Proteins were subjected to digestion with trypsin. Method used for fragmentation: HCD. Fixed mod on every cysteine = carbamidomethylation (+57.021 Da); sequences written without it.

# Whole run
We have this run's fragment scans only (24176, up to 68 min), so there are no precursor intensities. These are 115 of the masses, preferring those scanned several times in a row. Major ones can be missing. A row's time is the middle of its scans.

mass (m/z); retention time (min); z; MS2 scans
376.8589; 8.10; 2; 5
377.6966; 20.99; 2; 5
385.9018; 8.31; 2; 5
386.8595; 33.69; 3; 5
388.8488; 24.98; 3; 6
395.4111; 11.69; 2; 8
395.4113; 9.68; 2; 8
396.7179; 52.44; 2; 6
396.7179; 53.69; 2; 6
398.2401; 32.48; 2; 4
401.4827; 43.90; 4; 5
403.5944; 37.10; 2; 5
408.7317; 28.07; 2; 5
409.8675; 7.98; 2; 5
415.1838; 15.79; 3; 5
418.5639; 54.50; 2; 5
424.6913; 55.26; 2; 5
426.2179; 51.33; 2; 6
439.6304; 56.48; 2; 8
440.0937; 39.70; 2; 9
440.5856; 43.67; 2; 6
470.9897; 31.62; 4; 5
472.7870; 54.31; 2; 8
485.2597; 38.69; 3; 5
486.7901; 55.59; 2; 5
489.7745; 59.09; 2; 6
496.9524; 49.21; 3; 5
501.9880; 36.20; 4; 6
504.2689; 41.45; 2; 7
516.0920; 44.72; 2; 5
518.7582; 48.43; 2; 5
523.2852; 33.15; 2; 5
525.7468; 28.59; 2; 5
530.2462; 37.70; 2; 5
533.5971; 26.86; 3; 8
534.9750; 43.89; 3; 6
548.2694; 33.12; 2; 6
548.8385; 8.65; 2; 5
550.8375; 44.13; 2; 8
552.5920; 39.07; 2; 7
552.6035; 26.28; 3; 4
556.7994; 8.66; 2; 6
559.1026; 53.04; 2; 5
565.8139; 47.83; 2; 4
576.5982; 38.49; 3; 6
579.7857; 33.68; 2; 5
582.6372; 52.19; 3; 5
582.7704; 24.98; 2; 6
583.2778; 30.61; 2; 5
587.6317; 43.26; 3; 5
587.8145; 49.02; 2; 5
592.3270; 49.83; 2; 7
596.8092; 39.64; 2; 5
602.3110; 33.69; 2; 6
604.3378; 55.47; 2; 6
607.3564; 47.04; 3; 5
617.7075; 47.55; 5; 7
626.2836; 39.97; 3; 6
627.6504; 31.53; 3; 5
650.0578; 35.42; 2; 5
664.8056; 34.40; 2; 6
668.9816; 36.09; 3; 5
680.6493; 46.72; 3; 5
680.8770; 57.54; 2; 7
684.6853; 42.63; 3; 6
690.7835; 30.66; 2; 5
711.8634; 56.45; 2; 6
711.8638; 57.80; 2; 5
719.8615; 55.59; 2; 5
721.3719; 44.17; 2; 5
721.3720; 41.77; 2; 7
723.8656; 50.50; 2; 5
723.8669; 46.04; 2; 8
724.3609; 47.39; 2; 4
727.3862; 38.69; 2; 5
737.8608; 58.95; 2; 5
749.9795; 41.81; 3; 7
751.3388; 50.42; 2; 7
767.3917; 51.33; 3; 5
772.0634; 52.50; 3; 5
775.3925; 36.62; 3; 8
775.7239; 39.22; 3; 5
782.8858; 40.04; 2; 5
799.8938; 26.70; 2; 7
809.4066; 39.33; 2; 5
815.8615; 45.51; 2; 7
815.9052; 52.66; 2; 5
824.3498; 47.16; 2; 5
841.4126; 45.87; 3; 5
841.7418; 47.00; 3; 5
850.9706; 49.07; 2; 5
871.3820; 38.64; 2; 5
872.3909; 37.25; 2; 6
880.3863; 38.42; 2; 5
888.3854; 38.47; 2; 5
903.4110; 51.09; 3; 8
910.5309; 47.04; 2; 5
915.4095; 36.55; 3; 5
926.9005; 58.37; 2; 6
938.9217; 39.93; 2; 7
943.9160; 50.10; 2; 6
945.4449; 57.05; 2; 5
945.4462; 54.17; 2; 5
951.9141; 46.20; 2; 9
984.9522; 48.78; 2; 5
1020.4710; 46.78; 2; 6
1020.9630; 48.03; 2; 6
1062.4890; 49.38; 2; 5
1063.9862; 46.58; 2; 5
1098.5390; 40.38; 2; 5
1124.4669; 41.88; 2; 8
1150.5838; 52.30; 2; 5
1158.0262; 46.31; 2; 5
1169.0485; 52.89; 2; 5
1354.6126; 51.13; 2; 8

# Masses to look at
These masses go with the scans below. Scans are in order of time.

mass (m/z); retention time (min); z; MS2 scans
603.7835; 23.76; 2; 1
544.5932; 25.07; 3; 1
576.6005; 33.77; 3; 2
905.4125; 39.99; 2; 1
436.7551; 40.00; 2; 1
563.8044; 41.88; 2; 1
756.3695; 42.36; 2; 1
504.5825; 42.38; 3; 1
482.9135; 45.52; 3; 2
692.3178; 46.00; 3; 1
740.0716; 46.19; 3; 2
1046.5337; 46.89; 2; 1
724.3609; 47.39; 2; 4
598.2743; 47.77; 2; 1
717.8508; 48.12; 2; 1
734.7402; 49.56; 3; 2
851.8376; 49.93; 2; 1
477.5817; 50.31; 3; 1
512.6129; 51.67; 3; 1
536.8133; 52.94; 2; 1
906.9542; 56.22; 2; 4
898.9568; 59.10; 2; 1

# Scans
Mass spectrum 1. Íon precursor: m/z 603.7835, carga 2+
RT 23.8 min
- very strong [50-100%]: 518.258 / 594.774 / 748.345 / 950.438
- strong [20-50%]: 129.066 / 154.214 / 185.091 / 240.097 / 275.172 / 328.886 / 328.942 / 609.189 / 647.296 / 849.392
Peak labels: y3 275.172 | y6 518.258 | y7 647.296 | y8 748.345 | y9 849.392 | y10 950.438 | b2-NH3 240.097 | parent-H2O²⁺ 594.774 | int AG 129.066
Peptide call: QQTTTEGGEAGK
Certainty: very strong, 99%

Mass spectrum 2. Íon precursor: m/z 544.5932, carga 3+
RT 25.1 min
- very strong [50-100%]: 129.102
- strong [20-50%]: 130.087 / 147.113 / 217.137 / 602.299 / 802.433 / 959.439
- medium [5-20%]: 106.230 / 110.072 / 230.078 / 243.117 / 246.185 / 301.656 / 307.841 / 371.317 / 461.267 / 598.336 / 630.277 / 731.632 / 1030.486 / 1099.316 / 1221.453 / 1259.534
Peak labels: y1 147.113 | y2 246.185 | y4 461.267 | y5 598.336 | y9 959.439 | y10 1030.486 | y12 1259.534 | y12²⁺ 630.277 | b5 602.299 | b5²⁺ 301.656 | y1-H2O 129.102 | y1-NH3 130.087 | b2-NH3 243.117 | int ND 230.078 | immonium H 110.072
Peptide call: KMINDAGGSCHNTVK
Certainty: very strong, 99%

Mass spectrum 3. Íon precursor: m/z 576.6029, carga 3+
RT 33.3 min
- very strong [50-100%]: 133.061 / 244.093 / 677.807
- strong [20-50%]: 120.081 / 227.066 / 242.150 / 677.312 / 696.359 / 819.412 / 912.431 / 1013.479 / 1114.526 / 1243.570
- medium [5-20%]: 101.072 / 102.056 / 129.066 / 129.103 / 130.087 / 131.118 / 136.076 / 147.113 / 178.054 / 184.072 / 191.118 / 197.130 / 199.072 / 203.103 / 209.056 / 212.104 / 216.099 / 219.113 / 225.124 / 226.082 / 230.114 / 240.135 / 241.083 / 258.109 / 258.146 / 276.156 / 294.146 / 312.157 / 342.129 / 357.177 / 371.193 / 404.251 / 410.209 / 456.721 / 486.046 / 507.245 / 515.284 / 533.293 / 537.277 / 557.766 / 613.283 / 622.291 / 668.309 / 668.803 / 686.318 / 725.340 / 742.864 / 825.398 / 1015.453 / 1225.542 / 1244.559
Peak labels: y1 147.113 | y2 276.156 | y3 404.251 | y4 533.293 | y5 696.359 | y6 825.398 | y7 912.431 | y7²⁺ 456.721 | y8 1013.479 | y8²⁺ 507.245 | y9 1114.526 | y9²⁺ 557.766 | y10 1243.570 | y10²⁺ 622.291 | y11²⁺ 686.318 | y12²⁺ 742.864 | b2 244.093 | b3 357.177 | y1-H2O 129.103 | y1-NH3 130.087 | y2-H2O 258.146 | y4-H2O 515.284 | y10-H2O²⁺ 613.283 | y11-H2O²⁺ 677.312 | y11-NH3²⁺ 677.807 | b2-H2O 226.082 | b2-NH3 227.066 | a2 216.099 | int TT 203.103 | int QE-CO 230.114 | int QI 242.150 | int QE 258.109 | int IQE 371.193 | immonium Q 101.072 | immonium E 102.056 | immonium Y 136.076
Peptide call: DQIQETTSEYEKEK
Certainty: very strong, 99%

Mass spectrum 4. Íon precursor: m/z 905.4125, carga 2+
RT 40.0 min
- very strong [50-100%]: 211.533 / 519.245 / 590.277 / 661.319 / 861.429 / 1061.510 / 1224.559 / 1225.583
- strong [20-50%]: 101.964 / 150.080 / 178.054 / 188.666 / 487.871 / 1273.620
Peak labels: y4 519.245 | y5 590.277 | y6 661.319 | y8 861.429 | y10 1061.510 | y11 1224.559
Peptide call: AAQDEAYAESLAADQEK
Certainty: strong, 90%

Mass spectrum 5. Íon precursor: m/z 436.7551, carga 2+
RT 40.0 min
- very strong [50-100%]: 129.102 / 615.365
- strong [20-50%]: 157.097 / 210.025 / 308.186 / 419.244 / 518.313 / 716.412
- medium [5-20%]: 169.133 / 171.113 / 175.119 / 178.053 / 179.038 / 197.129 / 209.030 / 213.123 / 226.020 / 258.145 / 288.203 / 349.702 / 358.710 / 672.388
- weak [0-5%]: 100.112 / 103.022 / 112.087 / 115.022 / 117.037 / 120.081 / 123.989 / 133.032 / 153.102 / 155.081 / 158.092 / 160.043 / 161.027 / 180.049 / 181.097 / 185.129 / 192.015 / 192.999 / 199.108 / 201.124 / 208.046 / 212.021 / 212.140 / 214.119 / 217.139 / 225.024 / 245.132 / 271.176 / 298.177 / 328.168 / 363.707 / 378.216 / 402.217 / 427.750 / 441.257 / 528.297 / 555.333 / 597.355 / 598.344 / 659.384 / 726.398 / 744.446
Peak labels: y1 175.119 | y2 288.203 | y3 419.244 | y4 518.313 | y5 615.365 | y5²⁺ 308.186 | y6 716.412 | y6²⁺ 358.710 | b2 157.097 | b3 258.145 | y1-NH3 158.092 | y2-NH3 271.176 | y3-NH3 402.217 | y5-NH3 598.344 | y6-H2O²⁺ 349.702 | a2 129.102 | parent-H2O²⁺ 427.750 | int PV-CO 169.133 | int TP-CO 171.113 | int TP-H2O 181.097 | int PV 197.129 | int TP 199.108 | int VT 201.124 | int ML-CO 217.139 | int ML 245.132 | int VTP 298.177 | int PVM 328.168 | int PVML 441.257 | immonium R-NH3 112.087
Peptide call: GVTPVMLR
Certainty: moderate, 70%
Other possibilities: GVTPVMIR, very weak, 30%
Leucine and isoleucine cannot be told apart here.

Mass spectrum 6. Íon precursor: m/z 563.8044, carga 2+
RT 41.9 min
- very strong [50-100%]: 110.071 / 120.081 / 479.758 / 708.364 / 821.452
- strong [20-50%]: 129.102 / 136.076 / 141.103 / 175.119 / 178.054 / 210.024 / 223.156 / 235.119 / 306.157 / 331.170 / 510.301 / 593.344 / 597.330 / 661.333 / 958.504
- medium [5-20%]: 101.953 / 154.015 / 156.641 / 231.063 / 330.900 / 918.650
Peak labels: y1 175.119 | y5 593.344 | y6 708.364 | y7 821.452 | y8 958.504 | y8²⁺ 479.758 | b3 306.157 | a2 141.103 | int PH 235.119 | immonium H 110.071 | immonium F 120.081
Peptide call: APHLDALSFR
Certainty: very strong, 99%

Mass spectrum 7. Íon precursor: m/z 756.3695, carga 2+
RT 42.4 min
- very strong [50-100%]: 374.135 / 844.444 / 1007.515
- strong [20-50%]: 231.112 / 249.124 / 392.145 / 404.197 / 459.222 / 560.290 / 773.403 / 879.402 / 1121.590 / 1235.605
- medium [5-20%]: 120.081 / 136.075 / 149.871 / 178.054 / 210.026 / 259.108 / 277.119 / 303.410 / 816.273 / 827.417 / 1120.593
Peak labels: y3 404.197 | y4 560.290 | y6 773.403 | y7 844.444 | y8 1007.515 | y9 1120.593 | y10 1235.605 | b2 277.119 | b3 392.145 | y7-NH3 827.417 | b2-H2O 259.108 | b3-H2O 374.135 | a2 249.124 | immonium F 120.081 | immonium Y 136.075 | y9 M+1 1121.590
Peptide call: EFDLYANVRPCK
Certainty: very strong, 99%

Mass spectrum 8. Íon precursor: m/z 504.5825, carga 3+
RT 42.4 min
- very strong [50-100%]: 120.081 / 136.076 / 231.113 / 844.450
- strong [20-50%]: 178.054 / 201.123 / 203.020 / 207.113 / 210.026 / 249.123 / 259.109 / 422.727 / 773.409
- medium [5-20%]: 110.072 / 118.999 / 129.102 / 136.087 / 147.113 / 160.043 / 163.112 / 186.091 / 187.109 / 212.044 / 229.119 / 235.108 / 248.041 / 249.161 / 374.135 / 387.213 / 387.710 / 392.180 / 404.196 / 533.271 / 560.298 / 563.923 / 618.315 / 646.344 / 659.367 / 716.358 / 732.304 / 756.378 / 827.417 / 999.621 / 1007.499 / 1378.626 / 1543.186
Same neutral mass as scan 7, in a different charge state and at about the same time. The peaks in common include scan 7's y3, y4, y6, y7 and y8.
Peak labels: y1 147.113 | y3 404.196 | y4 560.298 | y5 659.367 | y6 773.409 | y6²⁺ 387.213 | y7 844.450 | y7²⁺ 422.727 | y8 1007.499 | y10²⁺ 618.315 | y1-H2O 129.102 | y6-NH3 756.378 | y7-NH3 827.417 | b2-H2O 259.109 | b3-H2O 374.135 | a2 249.123 | int DL-CO 201.123 | int YA-CO 207.113 | int DL 229.119 | int YA 235.108 | int DLY 392.180 | immonium F 120.081 | immonium Y 136.076
Peptide call: EFDLYANVRPCK
Certainty: very strong, 99%

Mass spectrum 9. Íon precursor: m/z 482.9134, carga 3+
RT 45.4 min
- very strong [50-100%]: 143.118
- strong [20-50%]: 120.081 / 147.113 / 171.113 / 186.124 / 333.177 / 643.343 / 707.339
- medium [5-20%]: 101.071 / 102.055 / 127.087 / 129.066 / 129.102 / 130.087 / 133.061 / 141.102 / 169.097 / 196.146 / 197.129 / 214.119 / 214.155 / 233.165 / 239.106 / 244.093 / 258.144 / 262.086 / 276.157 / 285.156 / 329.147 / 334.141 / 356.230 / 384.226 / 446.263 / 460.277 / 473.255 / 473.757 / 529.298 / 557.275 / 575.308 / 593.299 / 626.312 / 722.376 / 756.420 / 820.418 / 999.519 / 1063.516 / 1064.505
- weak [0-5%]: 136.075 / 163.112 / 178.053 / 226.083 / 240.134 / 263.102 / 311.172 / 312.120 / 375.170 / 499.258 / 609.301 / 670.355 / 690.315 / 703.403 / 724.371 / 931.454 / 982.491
Peak labels: y1 147.113 | y2 276.157 | y3 333.177 | y4 446.263 | y5 593.299 | y6 707.339 | y7 820.418 | y9 1063.516 | b2 171.113 | b3 285.156 | b4 384.226 | b5 499.258 | y1-H2O 129.102 | y1-NH3 130.087 | y2-H2O 258.144 | y5-CH4SO 529.298 | y6-CH4SO 643.343 | y6-NH3 690.315 | y8-NH3 931.454 | y9-CH4SO 999.519 | b6-H2O 609.301 | b7-H2O 722.376 | a2 143.118 | a4 356.230 | int NV-CO 186.124 | int NV 214.119 | int DQ 244.093 | int NM[Oxidation] 262.086 | int NVD 329.147 | int LNM[Oxidation] 375.170 | immonium Q 101.071 | immonium E 102.055
Peptide call: GLNVDQLNM[Oxidation]LGEK
Certainty: very strong, 99%

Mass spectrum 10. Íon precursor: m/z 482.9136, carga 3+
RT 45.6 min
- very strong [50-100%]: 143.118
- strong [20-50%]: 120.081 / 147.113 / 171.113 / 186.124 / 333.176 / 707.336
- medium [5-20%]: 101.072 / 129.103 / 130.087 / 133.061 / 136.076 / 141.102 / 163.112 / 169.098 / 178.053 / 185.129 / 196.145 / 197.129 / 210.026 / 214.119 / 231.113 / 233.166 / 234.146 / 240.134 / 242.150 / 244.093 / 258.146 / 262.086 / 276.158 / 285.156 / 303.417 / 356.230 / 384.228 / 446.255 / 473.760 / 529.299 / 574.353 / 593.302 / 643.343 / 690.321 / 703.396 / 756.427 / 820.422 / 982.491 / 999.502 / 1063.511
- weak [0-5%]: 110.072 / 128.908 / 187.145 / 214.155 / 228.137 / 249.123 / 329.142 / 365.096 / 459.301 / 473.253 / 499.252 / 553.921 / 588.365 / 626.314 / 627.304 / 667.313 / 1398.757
Same precursor as scan 9 and at about the same time. The peaks in common include that scan's y1, y2, y3, y4, y5, y6, y7 and y9.
Peak labels: y1 147.113 | y2 276.158 | y3 333.176 | y4 446.255 | y5 593.302 | y6 707.336 | y7 820.422 | y9 1063.511 | b2 171.113 | b3 285.156 | b4 384.228 | b5 499.252 | b6 627.304 | y1-H2O 129.103 | y1-NH3 130.087 | y2-H2O 258.146 | y5-CH4SO 529.299 | y6-CH4SO 643.343 | y6-NH3 690.321 | y7-CH4SO 756.427 | a2 143.118 | a4 356.230 | int NV-CO 186.124 | int NV 214.119 | int QL-CO 214.155 | int QL 242.150 | int DQ 244.093 | int NM[Oxidation] 262.086 | int NVD 329.142 | immonium Q 101.072
Peptide call: GLNVDQLNM[Oxidation]LGEK
Certainty: very strong, 99%

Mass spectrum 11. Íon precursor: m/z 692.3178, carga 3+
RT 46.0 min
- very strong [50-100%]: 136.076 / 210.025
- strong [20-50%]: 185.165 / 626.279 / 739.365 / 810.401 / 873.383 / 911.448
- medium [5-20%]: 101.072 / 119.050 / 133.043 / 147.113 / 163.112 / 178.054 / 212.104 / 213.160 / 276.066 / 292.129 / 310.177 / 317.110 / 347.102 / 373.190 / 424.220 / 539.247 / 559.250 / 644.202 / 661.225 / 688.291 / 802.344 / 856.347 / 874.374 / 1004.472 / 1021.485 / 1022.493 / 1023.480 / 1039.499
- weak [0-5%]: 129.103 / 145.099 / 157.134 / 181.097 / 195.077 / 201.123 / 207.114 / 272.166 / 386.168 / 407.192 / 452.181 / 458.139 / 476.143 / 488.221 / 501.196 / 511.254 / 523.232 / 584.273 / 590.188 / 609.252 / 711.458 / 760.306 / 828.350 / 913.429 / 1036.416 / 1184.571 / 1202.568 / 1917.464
Peak labels: y1 147.113 | y2 310.177 | y3 424.220 | y4 539.247 | y5 626.279 | y6 739.365 | y7 810.401 | y8 911.448 | y9 1039.499 | y10 1202.568 | b2 213.160 | b3 373.190 | b4 488.221 | b5 559.250 | b6 688.291 | b7 802.344 | b8 873.383 | y1-H2O 129.103 | y3-NH3 407.192 | y5-NH3 609.252 | y9-H2O 1021.485 | y9-NH3 1022.493 | y9-H2O²⁺ 511.254 | y10-H2O 1184.571 | b8-NH3 856.347 | a2 185.165 | int IS 201.123 | int CD 276.066 | int YQ 292.129 | int SDN 317.110 | int CDA 347.102 | int AENA 386.168 | int CDAE 476.143 | immonium Q 101.072 | immonium C(cam) 133.043 | immonium Y 136.076
Peptide call: LVCDAENAYQTAISDNYK
Certainty: very strong, 99%

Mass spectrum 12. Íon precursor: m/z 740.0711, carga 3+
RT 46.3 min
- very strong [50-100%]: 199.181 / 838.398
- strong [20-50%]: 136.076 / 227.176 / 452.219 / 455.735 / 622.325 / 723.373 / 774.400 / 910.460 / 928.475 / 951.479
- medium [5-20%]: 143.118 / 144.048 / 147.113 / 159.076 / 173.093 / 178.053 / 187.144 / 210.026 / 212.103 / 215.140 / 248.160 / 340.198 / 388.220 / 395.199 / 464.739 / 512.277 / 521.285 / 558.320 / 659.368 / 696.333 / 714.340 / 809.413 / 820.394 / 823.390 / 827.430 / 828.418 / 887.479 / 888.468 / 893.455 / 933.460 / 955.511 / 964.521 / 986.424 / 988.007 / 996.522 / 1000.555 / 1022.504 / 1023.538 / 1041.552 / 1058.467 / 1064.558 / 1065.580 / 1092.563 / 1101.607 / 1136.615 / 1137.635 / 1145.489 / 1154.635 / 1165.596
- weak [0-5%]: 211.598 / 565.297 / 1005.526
Peak labels: y1 147.113 | y2 248.160 | y3 395.199 | y4 452.219 | y5 565.297 | y6 622.325 | y7 723.373 | y8 838.398 | y9 951.479 | y10 1064.558 | y11 1165.596 | y19²⁺ 996.522 | b2 227.176 | b11 1154.635 | y4-CH4SO 388.220 | y7-CH4SO 659.368 | y8-H2O 820.394 | y9-CH4SO 887.479 | y9-H2O 933.460 | y15-H2O²⁺ 774.400 | y19-CH4SO²⁺ 964.521 | y19-NH3²⁺ 988.007 | b11-H2O 1136.615 | b11-NH3 1137.635 | a2 199.181 | int GT 159.076 | int TL-CO 187.144 | int PN 212.103 | int TL 215.140 | int PNK 340.198
Peptide call: IIPNKSEGTLTIIDTGIGM[Oxidation]TK
Certainty: very strong, 99%

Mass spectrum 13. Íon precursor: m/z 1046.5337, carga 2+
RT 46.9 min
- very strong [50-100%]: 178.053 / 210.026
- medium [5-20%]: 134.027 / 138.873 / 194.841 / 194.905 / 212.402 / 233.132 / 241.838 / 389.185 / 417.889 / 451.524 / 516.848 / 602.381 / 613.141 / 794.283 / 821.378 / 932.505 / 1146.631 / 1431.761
Peak labels: y6 602.381 | y9 932.505 | y11 1146.631 | y14 1431.761 | b3 389.185 | a2 233.132
Peptide call: M[Oxidation]IQASNGEVTITNDGATILK
Certainty: strong, 90%

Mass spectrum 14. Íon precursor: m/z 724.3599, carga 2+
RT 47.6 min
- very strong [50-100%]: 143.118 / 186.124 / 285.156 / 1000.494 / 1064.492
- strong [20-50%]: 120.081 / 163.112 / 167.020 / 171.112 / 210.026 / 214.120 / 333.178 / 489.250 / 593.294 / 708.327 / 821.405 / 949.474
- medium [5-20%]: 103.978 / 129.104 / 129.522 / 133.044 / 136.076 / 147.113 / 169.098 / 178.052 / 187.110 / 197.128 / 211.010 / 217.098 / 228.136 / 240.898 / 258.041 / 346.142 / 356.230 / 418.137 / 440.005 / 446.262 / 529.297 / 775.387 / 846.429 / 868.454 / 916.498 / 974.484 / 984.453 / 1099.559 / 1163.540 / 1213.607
Relative to scan 10, this peptide measures about 0.99 Da heavier. The peaks in common include that scan's b2, b3, y1, y3, y4 and y5. Moved by the same mass: that scan's y6 to 708.327, y7 to 821.405, y9 to 1064.492.
Peak labels: y1 147.113 | y3 333.178 | y4 446.262 | y5 593.294 | y6 708.327 | y7 821.405 | y8 949.474 | y9 1064.492 | y10 1163.540 | b2 171.112 | b3 285.156 | y1-H2O 129.104 | y5-CH4SO 529.297 | y9-CH4SO 1000.494 | y10-CH4SO 1099.559 | y11-CH4SO 1213.607 | b9-H2O 984.453 | a2 143.118 | int NV-CO 186.124 | int NV 214.120 | int LN 228.136
Peptide call: GLNVDQLN[Deamidated]M[Oxidation]LGEK
Certainty: very strong, 99%

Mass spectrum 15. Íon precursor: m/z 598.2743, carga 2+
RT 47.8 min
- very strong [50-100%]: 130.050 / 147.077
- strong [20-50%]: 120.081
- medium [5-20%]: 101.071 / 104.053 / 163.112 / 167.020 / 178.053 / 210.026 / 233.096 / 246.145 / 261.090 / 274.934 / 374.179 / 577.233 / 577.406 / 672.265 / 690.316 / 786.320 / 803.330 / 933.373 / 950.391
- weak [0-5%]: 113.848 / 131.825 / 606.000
Peak labels: y1 147.077 | y2 246.145 | b2 261.090 | b3 374.179 | b7 803.330 | b8 950.391 | y1-NH3 130.050 | b6-NH3 672.265 | b7-NH3 786.320 | b8-NH3 933.373 | a2 233.096 | immonium Q 101.071 | immonium M 104.053 | immonium F 120.081
Peptide call: MELSNNNFVQ
Certainty: very strong, 99%

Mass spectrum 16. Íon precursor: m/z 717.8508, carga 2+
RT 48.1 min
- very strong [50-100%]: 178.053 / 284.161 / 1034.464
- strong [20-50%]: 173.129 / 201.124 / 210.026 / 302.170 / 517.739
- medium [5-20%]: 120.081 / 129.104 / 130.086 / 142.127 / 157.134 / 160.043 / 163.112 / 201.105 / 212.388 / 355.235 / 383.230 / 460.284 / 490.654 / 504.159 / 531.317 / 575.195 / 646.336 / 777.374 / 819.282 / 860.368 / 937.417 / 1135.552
Peak labels: y4 460.284 | y5 531.317 | y6 646.336 | y7 777.374 | y8 937.417 | y9 1034.464 | y9²⁺ 517.739 | b2 201.124 | b3 302.170 | y1-H2O 129.104 | y1-NH3 130.086 | b3-H2O 284.161 | b4-H2O 383.230 | a2 173.129 | int PCMD 504.159 | int PCMDA 575.195
Peptide call: SLTVPCMDAEALK
Certainty: very strong, 99%

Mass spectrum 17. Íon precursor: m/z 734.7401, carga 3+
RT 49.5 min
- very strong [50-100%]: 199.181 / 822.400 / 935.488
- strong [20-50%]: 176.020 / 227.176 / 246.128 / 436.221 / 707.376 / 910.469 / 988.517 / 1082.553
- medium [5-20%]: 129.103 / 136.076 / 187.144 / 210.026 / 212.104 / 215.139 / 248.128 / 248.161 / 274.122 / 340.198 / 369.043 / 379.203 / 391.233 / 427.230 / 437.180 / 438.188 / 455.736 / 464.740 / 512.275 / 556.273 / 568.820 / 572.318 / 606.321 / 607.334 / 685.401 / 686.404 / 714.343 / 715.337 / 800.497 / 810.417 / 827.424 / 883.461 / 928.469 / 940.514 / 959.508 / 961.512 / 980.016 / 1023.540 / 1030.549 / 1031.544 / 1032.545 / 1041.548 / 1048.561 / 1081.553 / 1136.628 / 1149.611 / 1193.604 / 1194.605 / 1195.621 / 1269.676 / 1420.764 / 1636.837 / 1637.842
Compared with scan 12, the neutral mass is about 15.99 Da lighter. Recurring here: that scan's b2 and y2. Moved by the same mass: that scan's y3 to 379.203, y4 to 436.221, y6 to 606.321, y7 to 707.376, y8 to 822.400.
Peak labels: y2 248.161 | y3 379.203 | y4 436.221 | y6 606.321 | y7 707.376 | y8 822.400 | y9 935.488 | y10 1048.561 | y11 1149.611 | y14 1420.764 | y16 1636.837 | y19²⁺ 988.517 | b2 227.176 | b9 940.514 | y1-H2O 129.103 | y10-H2O 1030.549 | y10-NH3 1031.544 | y16-NH3²⁺ 810.417 | y19-NH3²⁺ 980.016 | b11-H2O 1136.628 | b11-H2O²⁺ 568.820 | a2 199.181 | int TL-CO 187.144 | int PN 212.104 | int TL 215.139 | int PNK 340.198 | int PNKS 427.230 | int PNKSE 556.273 | y10-NH3 M+1 1032.545 | y16 M+1 1637.842
Peptide call: IIPNKSEGTLTIIDTGIGMTK
Certainty: very strong, 99%

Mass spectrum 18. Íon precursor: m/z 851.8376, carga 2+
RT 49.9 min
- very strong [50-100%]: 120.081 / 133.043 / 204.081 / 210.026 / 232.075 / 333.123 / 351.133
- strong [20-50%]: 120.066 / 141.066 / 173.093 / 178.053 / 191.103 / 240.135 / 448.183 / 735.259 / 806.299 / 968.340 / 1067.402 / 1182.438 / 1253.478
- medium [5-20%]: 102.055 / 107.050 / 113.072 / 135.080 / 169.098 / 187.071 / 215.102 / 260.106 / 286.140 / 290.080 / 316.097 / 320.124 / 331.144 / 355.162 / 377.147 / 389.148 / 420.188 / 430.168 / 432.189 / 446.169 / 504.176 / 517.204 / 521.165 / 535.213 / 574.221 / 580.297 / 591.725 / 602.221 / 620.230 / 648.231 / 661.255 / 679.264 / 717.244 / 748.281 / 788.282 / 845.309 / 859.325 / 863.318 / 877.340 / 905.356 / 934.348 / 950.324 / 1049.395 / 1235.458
Peak labels: y1 120.066 | y2 191.103 | y3 351.133 | b3 320.124 | b4 377.147 | b5 448.183 | b6 535.213 | b8 679.264 | b10 968.340 | b11 1067.402 | b12 1182.438 | b13 1253.478 | y1-H2O 102.055 | y2-H2O 173.093 | y3-H2O 333.123 | y4-H2O 432.189 | b5-H2O 430.168 | b6-H2O 517.204 | b7-H2O 574.221 | b8-H2O 661.255 | b10-H2O 950.324 | b11-H2O 1049.395 | b13-H2O 1235.458 | a5 420.188 | int DA 187.071 | int CA-CO 204.081 | int VD 215.102 | int CA 232.075 | int VC 260.106 | int VDA 286.140 | int CE 290.080 | int AVC 331.144 | int CEV 389.148 | int DAVC 446.169 | int CEVD 504.176 | immonium F 120.081 | immonium C(cam) 133.043
Peptide call: DGFGASGSCEVDAVCAT
Certainty: very strong, 99%

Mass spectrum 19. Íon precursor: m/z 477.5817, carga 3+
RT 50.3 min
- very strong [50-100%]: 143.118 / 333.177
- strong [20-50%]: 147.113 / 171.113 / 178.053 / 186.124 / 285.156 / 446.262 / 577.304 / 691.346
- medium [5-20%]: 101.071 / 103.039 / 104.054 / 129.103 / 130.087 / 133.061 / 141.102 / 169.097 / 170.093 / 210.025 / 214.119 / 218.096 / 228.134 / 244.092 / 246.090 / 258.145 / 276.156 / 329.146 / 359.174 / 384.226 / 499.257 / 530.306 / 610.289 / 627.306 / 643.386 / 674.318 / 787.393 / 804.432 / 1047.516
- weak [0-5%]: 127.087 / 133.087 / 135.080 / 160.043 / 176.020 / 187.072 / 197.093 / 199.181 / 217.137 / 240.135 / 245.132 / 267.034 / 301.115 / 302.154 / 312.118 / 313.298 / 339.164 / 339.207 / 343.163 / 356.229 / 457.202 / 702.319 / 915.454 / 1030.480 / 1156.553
Compared with scan 9, the neutral mass is about 16.00 Da lighter. The peaks in common include that scan's b2, b3, b4, b5, y1, y2, y3 and y4. Moved by the same mass: scan 9's y5 to 577.304, y6 to 691.346, y7 to 804.432, y9 to 1047.516.
Peak labels: y1 147.113 | y2 276.156 | y3 333.177 | y4 446.262 | y5 577.304 | y6 691.346 | y7 804.432 | y9 1047.516 | b2 171.113 | b3 285.156 | b4 384.226 | b5 499.257 | b6 627.306 | y1-H2O 129.103 | y1-NH3 130.087 | y2-H2O 258.145 | y6-NH3 674.318 | y8-NH3 915.454 | y9-NH3 1030.480 | b6-NH3 610.289 | a2 143.118 | a4 356.229 | int NV-CO 186.124 | int GE 187.072 | int NV 214.119 | int ML-CO 217.137 | int NM-CO 218.096 | int LN 228.134 | int DQ 244.092 | int ML 245.132 | int NM 246.090 | int MLG 302.154 | int NVD 329.146 | int VDQ 343.163 | int LNM 359.174 | int NVDQ 457.202 | immonium Q 101.071 | immonium M 104.054
Peptide call: GLNVDQLNMLGEK
Certainty: very strong, 99%

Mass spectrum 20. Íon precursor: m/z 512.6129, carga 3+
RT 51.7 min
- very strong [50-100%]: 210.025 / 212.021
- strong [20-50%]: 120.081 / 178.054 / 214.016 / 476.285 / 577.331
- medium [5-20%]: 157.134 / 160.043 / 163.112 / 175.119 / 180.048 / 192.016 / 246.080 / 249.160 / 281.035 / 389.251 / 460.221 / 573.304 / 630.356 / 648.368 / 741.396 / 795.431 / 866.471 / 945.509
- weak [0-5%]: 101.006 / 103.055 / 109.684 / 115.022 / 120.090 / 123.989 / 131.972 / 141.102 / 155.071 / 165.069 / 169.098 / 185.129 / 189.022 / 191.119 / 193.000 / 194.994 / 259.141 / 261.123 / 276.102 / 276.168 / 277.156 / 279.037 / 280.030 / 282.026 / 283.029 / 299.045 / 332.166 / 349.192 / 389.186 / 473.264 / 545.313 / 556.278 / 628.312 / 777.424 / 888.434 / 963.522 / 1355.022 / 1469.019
Peak labels: y1 175.119 | y2 276.168 | y3 389.251 | y4 476.285 | y5 577.331 | y6 648.368 | y7 795.431 | y8 866.471 | y9 963.522 | b2 185.129 | b3 332.166 | b4 460.221 | b5 573.304 | b7 741.396 | y2-NH3 259.141 | y6-H2O 630.356 | y7-H2O 777.424 | y9-H2O 945.509 | y9-H2O²⁺ 473.264 | b5-NH3 556.278 | a2 157.134 | a5 545.313 | int LM[Oxidation]Q 389.186 | immonium F 120.081
Peptide call: ALM[Oxidation]QLPAFATSITR
Certainty: very strong, 99%

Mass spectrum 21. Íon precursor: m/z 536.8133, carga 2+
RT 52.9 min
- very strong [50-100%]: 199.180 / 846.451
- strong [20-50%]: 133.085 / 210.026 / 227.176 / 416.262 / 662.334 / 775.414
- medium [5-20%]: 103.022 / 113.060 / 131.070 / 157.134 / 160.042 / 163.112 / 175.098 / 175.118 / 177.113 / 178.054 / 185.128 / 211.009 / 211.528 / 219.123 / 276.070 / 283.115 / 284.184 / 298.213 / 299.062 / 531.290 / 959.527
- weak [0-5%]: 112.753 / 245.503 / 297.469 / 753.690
Peak labels: y1 175.118 | y3 416.262 | y4 531.290 | y5 662.334 | y6 775.414 | y7 846.451 | y8 959.527 | b2 227.176 | b3 298.213 | a2 199.180 | int LA-CO 157.134 | int LA 185.128
Peptide call: LLALMDLQR
Certainty: very strong, 99%

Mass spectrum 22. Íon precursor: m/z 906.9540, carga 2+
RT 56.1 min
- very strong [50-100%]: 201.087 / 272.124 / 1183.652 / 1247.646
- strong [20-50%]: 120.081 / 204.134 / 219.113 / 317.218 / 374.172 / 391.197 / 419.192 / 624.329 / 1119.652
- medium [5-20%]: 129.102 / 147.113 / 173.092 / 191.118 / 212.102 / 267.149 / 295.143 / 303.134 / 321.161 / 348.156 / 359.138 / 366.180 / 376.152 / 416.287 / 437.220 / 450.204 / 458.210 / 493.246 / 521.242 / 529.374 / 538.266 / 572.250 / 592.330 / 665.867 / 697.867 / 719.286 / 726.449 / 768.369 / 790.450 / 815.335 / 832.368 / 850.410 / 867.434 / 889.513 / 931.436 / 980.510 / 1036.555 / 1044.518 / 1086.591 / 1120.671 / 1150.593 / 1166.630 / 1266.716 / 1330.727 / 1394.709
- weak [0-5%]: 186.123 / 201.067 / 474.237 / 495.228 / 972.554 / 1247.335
Peak labels: y1 147.113 | y2 204.134 | y3 317.218 | y4 416.287 | y5 529.374 | y7 790.450 | y8 889.513 | y9 1036.555 | y10 1150.593 | y11 1247.646 | y11²⁺ 624.329 | y12 1394.709 | y12²⁺ 697.867 | b2 201.087 | b3 272.124 | b4 419.192 | y1-H2O 129.102 | y2-H2O 186.123 | y7-CH4SO 726.449 | y9-CH4SO 972.554 | y11-CH4SO 1183.652 | y11-CH4SO²⁺ 592.330 | y12-CH4SO 1330.727 | y12-CH4SO²⁺ 665.867 | a2 173.092 | a4 391.197 | int AF-CO 191.118 | int PN 212.102 | int AF 219.113 | int FF-CO 267.149 | int FF 295.143 | int EAF 348.156 | int PNM[Oxidation] 359.138 | int AFF 366.180 | int PNM[Oxidation]V 458.210 | int VNM[Oxidation]L 474.237 | int EAFF 495.228 | int PNM[Oxidation]VN 572.250 | int PNM[Oxidation]VNM[Oxidation] 719.286 | immonium F 120.081
Peptide call: AEAFFPNM[Oxidation]VNM[Oxidation]LVLGK
Certainty: very strong, 99%

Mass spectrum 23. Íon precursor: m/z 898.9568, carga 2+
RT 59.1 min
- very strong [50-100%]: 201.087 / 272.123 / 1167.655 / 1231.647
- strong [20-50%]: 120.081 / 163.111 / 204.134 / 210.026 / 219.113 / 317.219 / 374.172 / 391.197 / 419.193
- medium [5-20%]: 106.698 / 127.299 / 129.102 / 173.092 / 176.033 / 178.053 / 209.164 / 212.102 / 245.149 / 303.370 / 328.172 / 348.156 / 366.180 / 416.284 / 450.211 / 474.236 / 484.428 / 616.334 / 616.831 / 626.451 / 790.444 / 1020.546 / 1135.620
Relative to scan 22, this peptide measures about 15.99 Da lighter. The peaks in common include scan 22's b2, b3, b4, y2, y3, y4 and y7. Shifted by that mass, divided by the ion's charge: that scan's y9 to 1020.546, y11 to 1231.647, y11²⁺ to 616.334.
Peak labels: y2 204.134 | y3 317.219 | y4 416.284 | y7 790.444 | y9 1020.546 | y11 1231.647 | y11²⁺ 616.334 | b2 201.087 | b3 272.123 | b4 419.193 | y1-H2O 129.102 | y11-CH4SO 1167.655 | a2 173.092 | a4 391.197 | int PN 212.102 | int AF 219.113 | int EAF 348.156 | int AFF 366.180 | int VNM[Oxidation]L 474.236 | immonium F 120.081 | y11²⁺ M+1 616.831
Peptide call: AEAFFPNMVNM[Oxidation]LVLGK
Certainty: very strong, 98%

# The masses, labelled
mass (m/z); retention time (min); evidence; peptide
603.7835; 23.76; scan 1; QQTTTEGGEAGK
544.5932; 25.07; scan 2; KMINDAGGSCHNTVK
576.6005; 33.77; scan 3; DQIQETTSEYEKEK
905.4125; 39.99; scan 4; AAQDEAYAESLAADQEK
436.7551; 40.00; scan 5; GVTPVMLR (I or L uncertain)
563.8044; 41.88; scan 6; APHLDALSFR
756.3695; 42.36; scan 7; EFDLYANVRPCK
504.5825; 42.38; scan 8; EFDLYANVRPCK
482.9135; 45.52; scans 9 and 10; GLNVDQLNM[Oxidation]LGEK
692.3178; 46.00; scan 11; LVCDAENAYQTAISDNYK
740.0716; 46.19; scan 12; IIPNKSEGTLTIIDTGIGM[Oxidation]TK
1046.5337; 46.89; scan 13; M[Oxidation]IQASNGEVTITNDGATILK
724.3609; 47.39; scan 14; GLNVDQLN[Deamidated]M[Oxidation]LGEK
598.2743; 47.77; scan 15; MELSNNNFVQ
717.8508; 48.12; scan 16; SLTVPCMDAEALK
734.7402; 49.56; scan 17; IIPNKSEGTLTIIDTGIGMTK
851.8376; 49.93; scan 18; DGFGASGSCEVDAVCAT
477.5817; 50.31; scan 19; GLNVDQLNMLGEK
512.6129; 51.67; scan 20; ALM[Oxidation]QLPAFATSITR
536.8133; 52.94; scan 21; LLALMDLQR
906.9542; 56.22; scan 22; AEAFFPNM[Oxidation]VNM[Oxidation]LVLGK
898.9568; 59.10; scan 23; AEAFFPNMVNM[Oxidation]LVLGK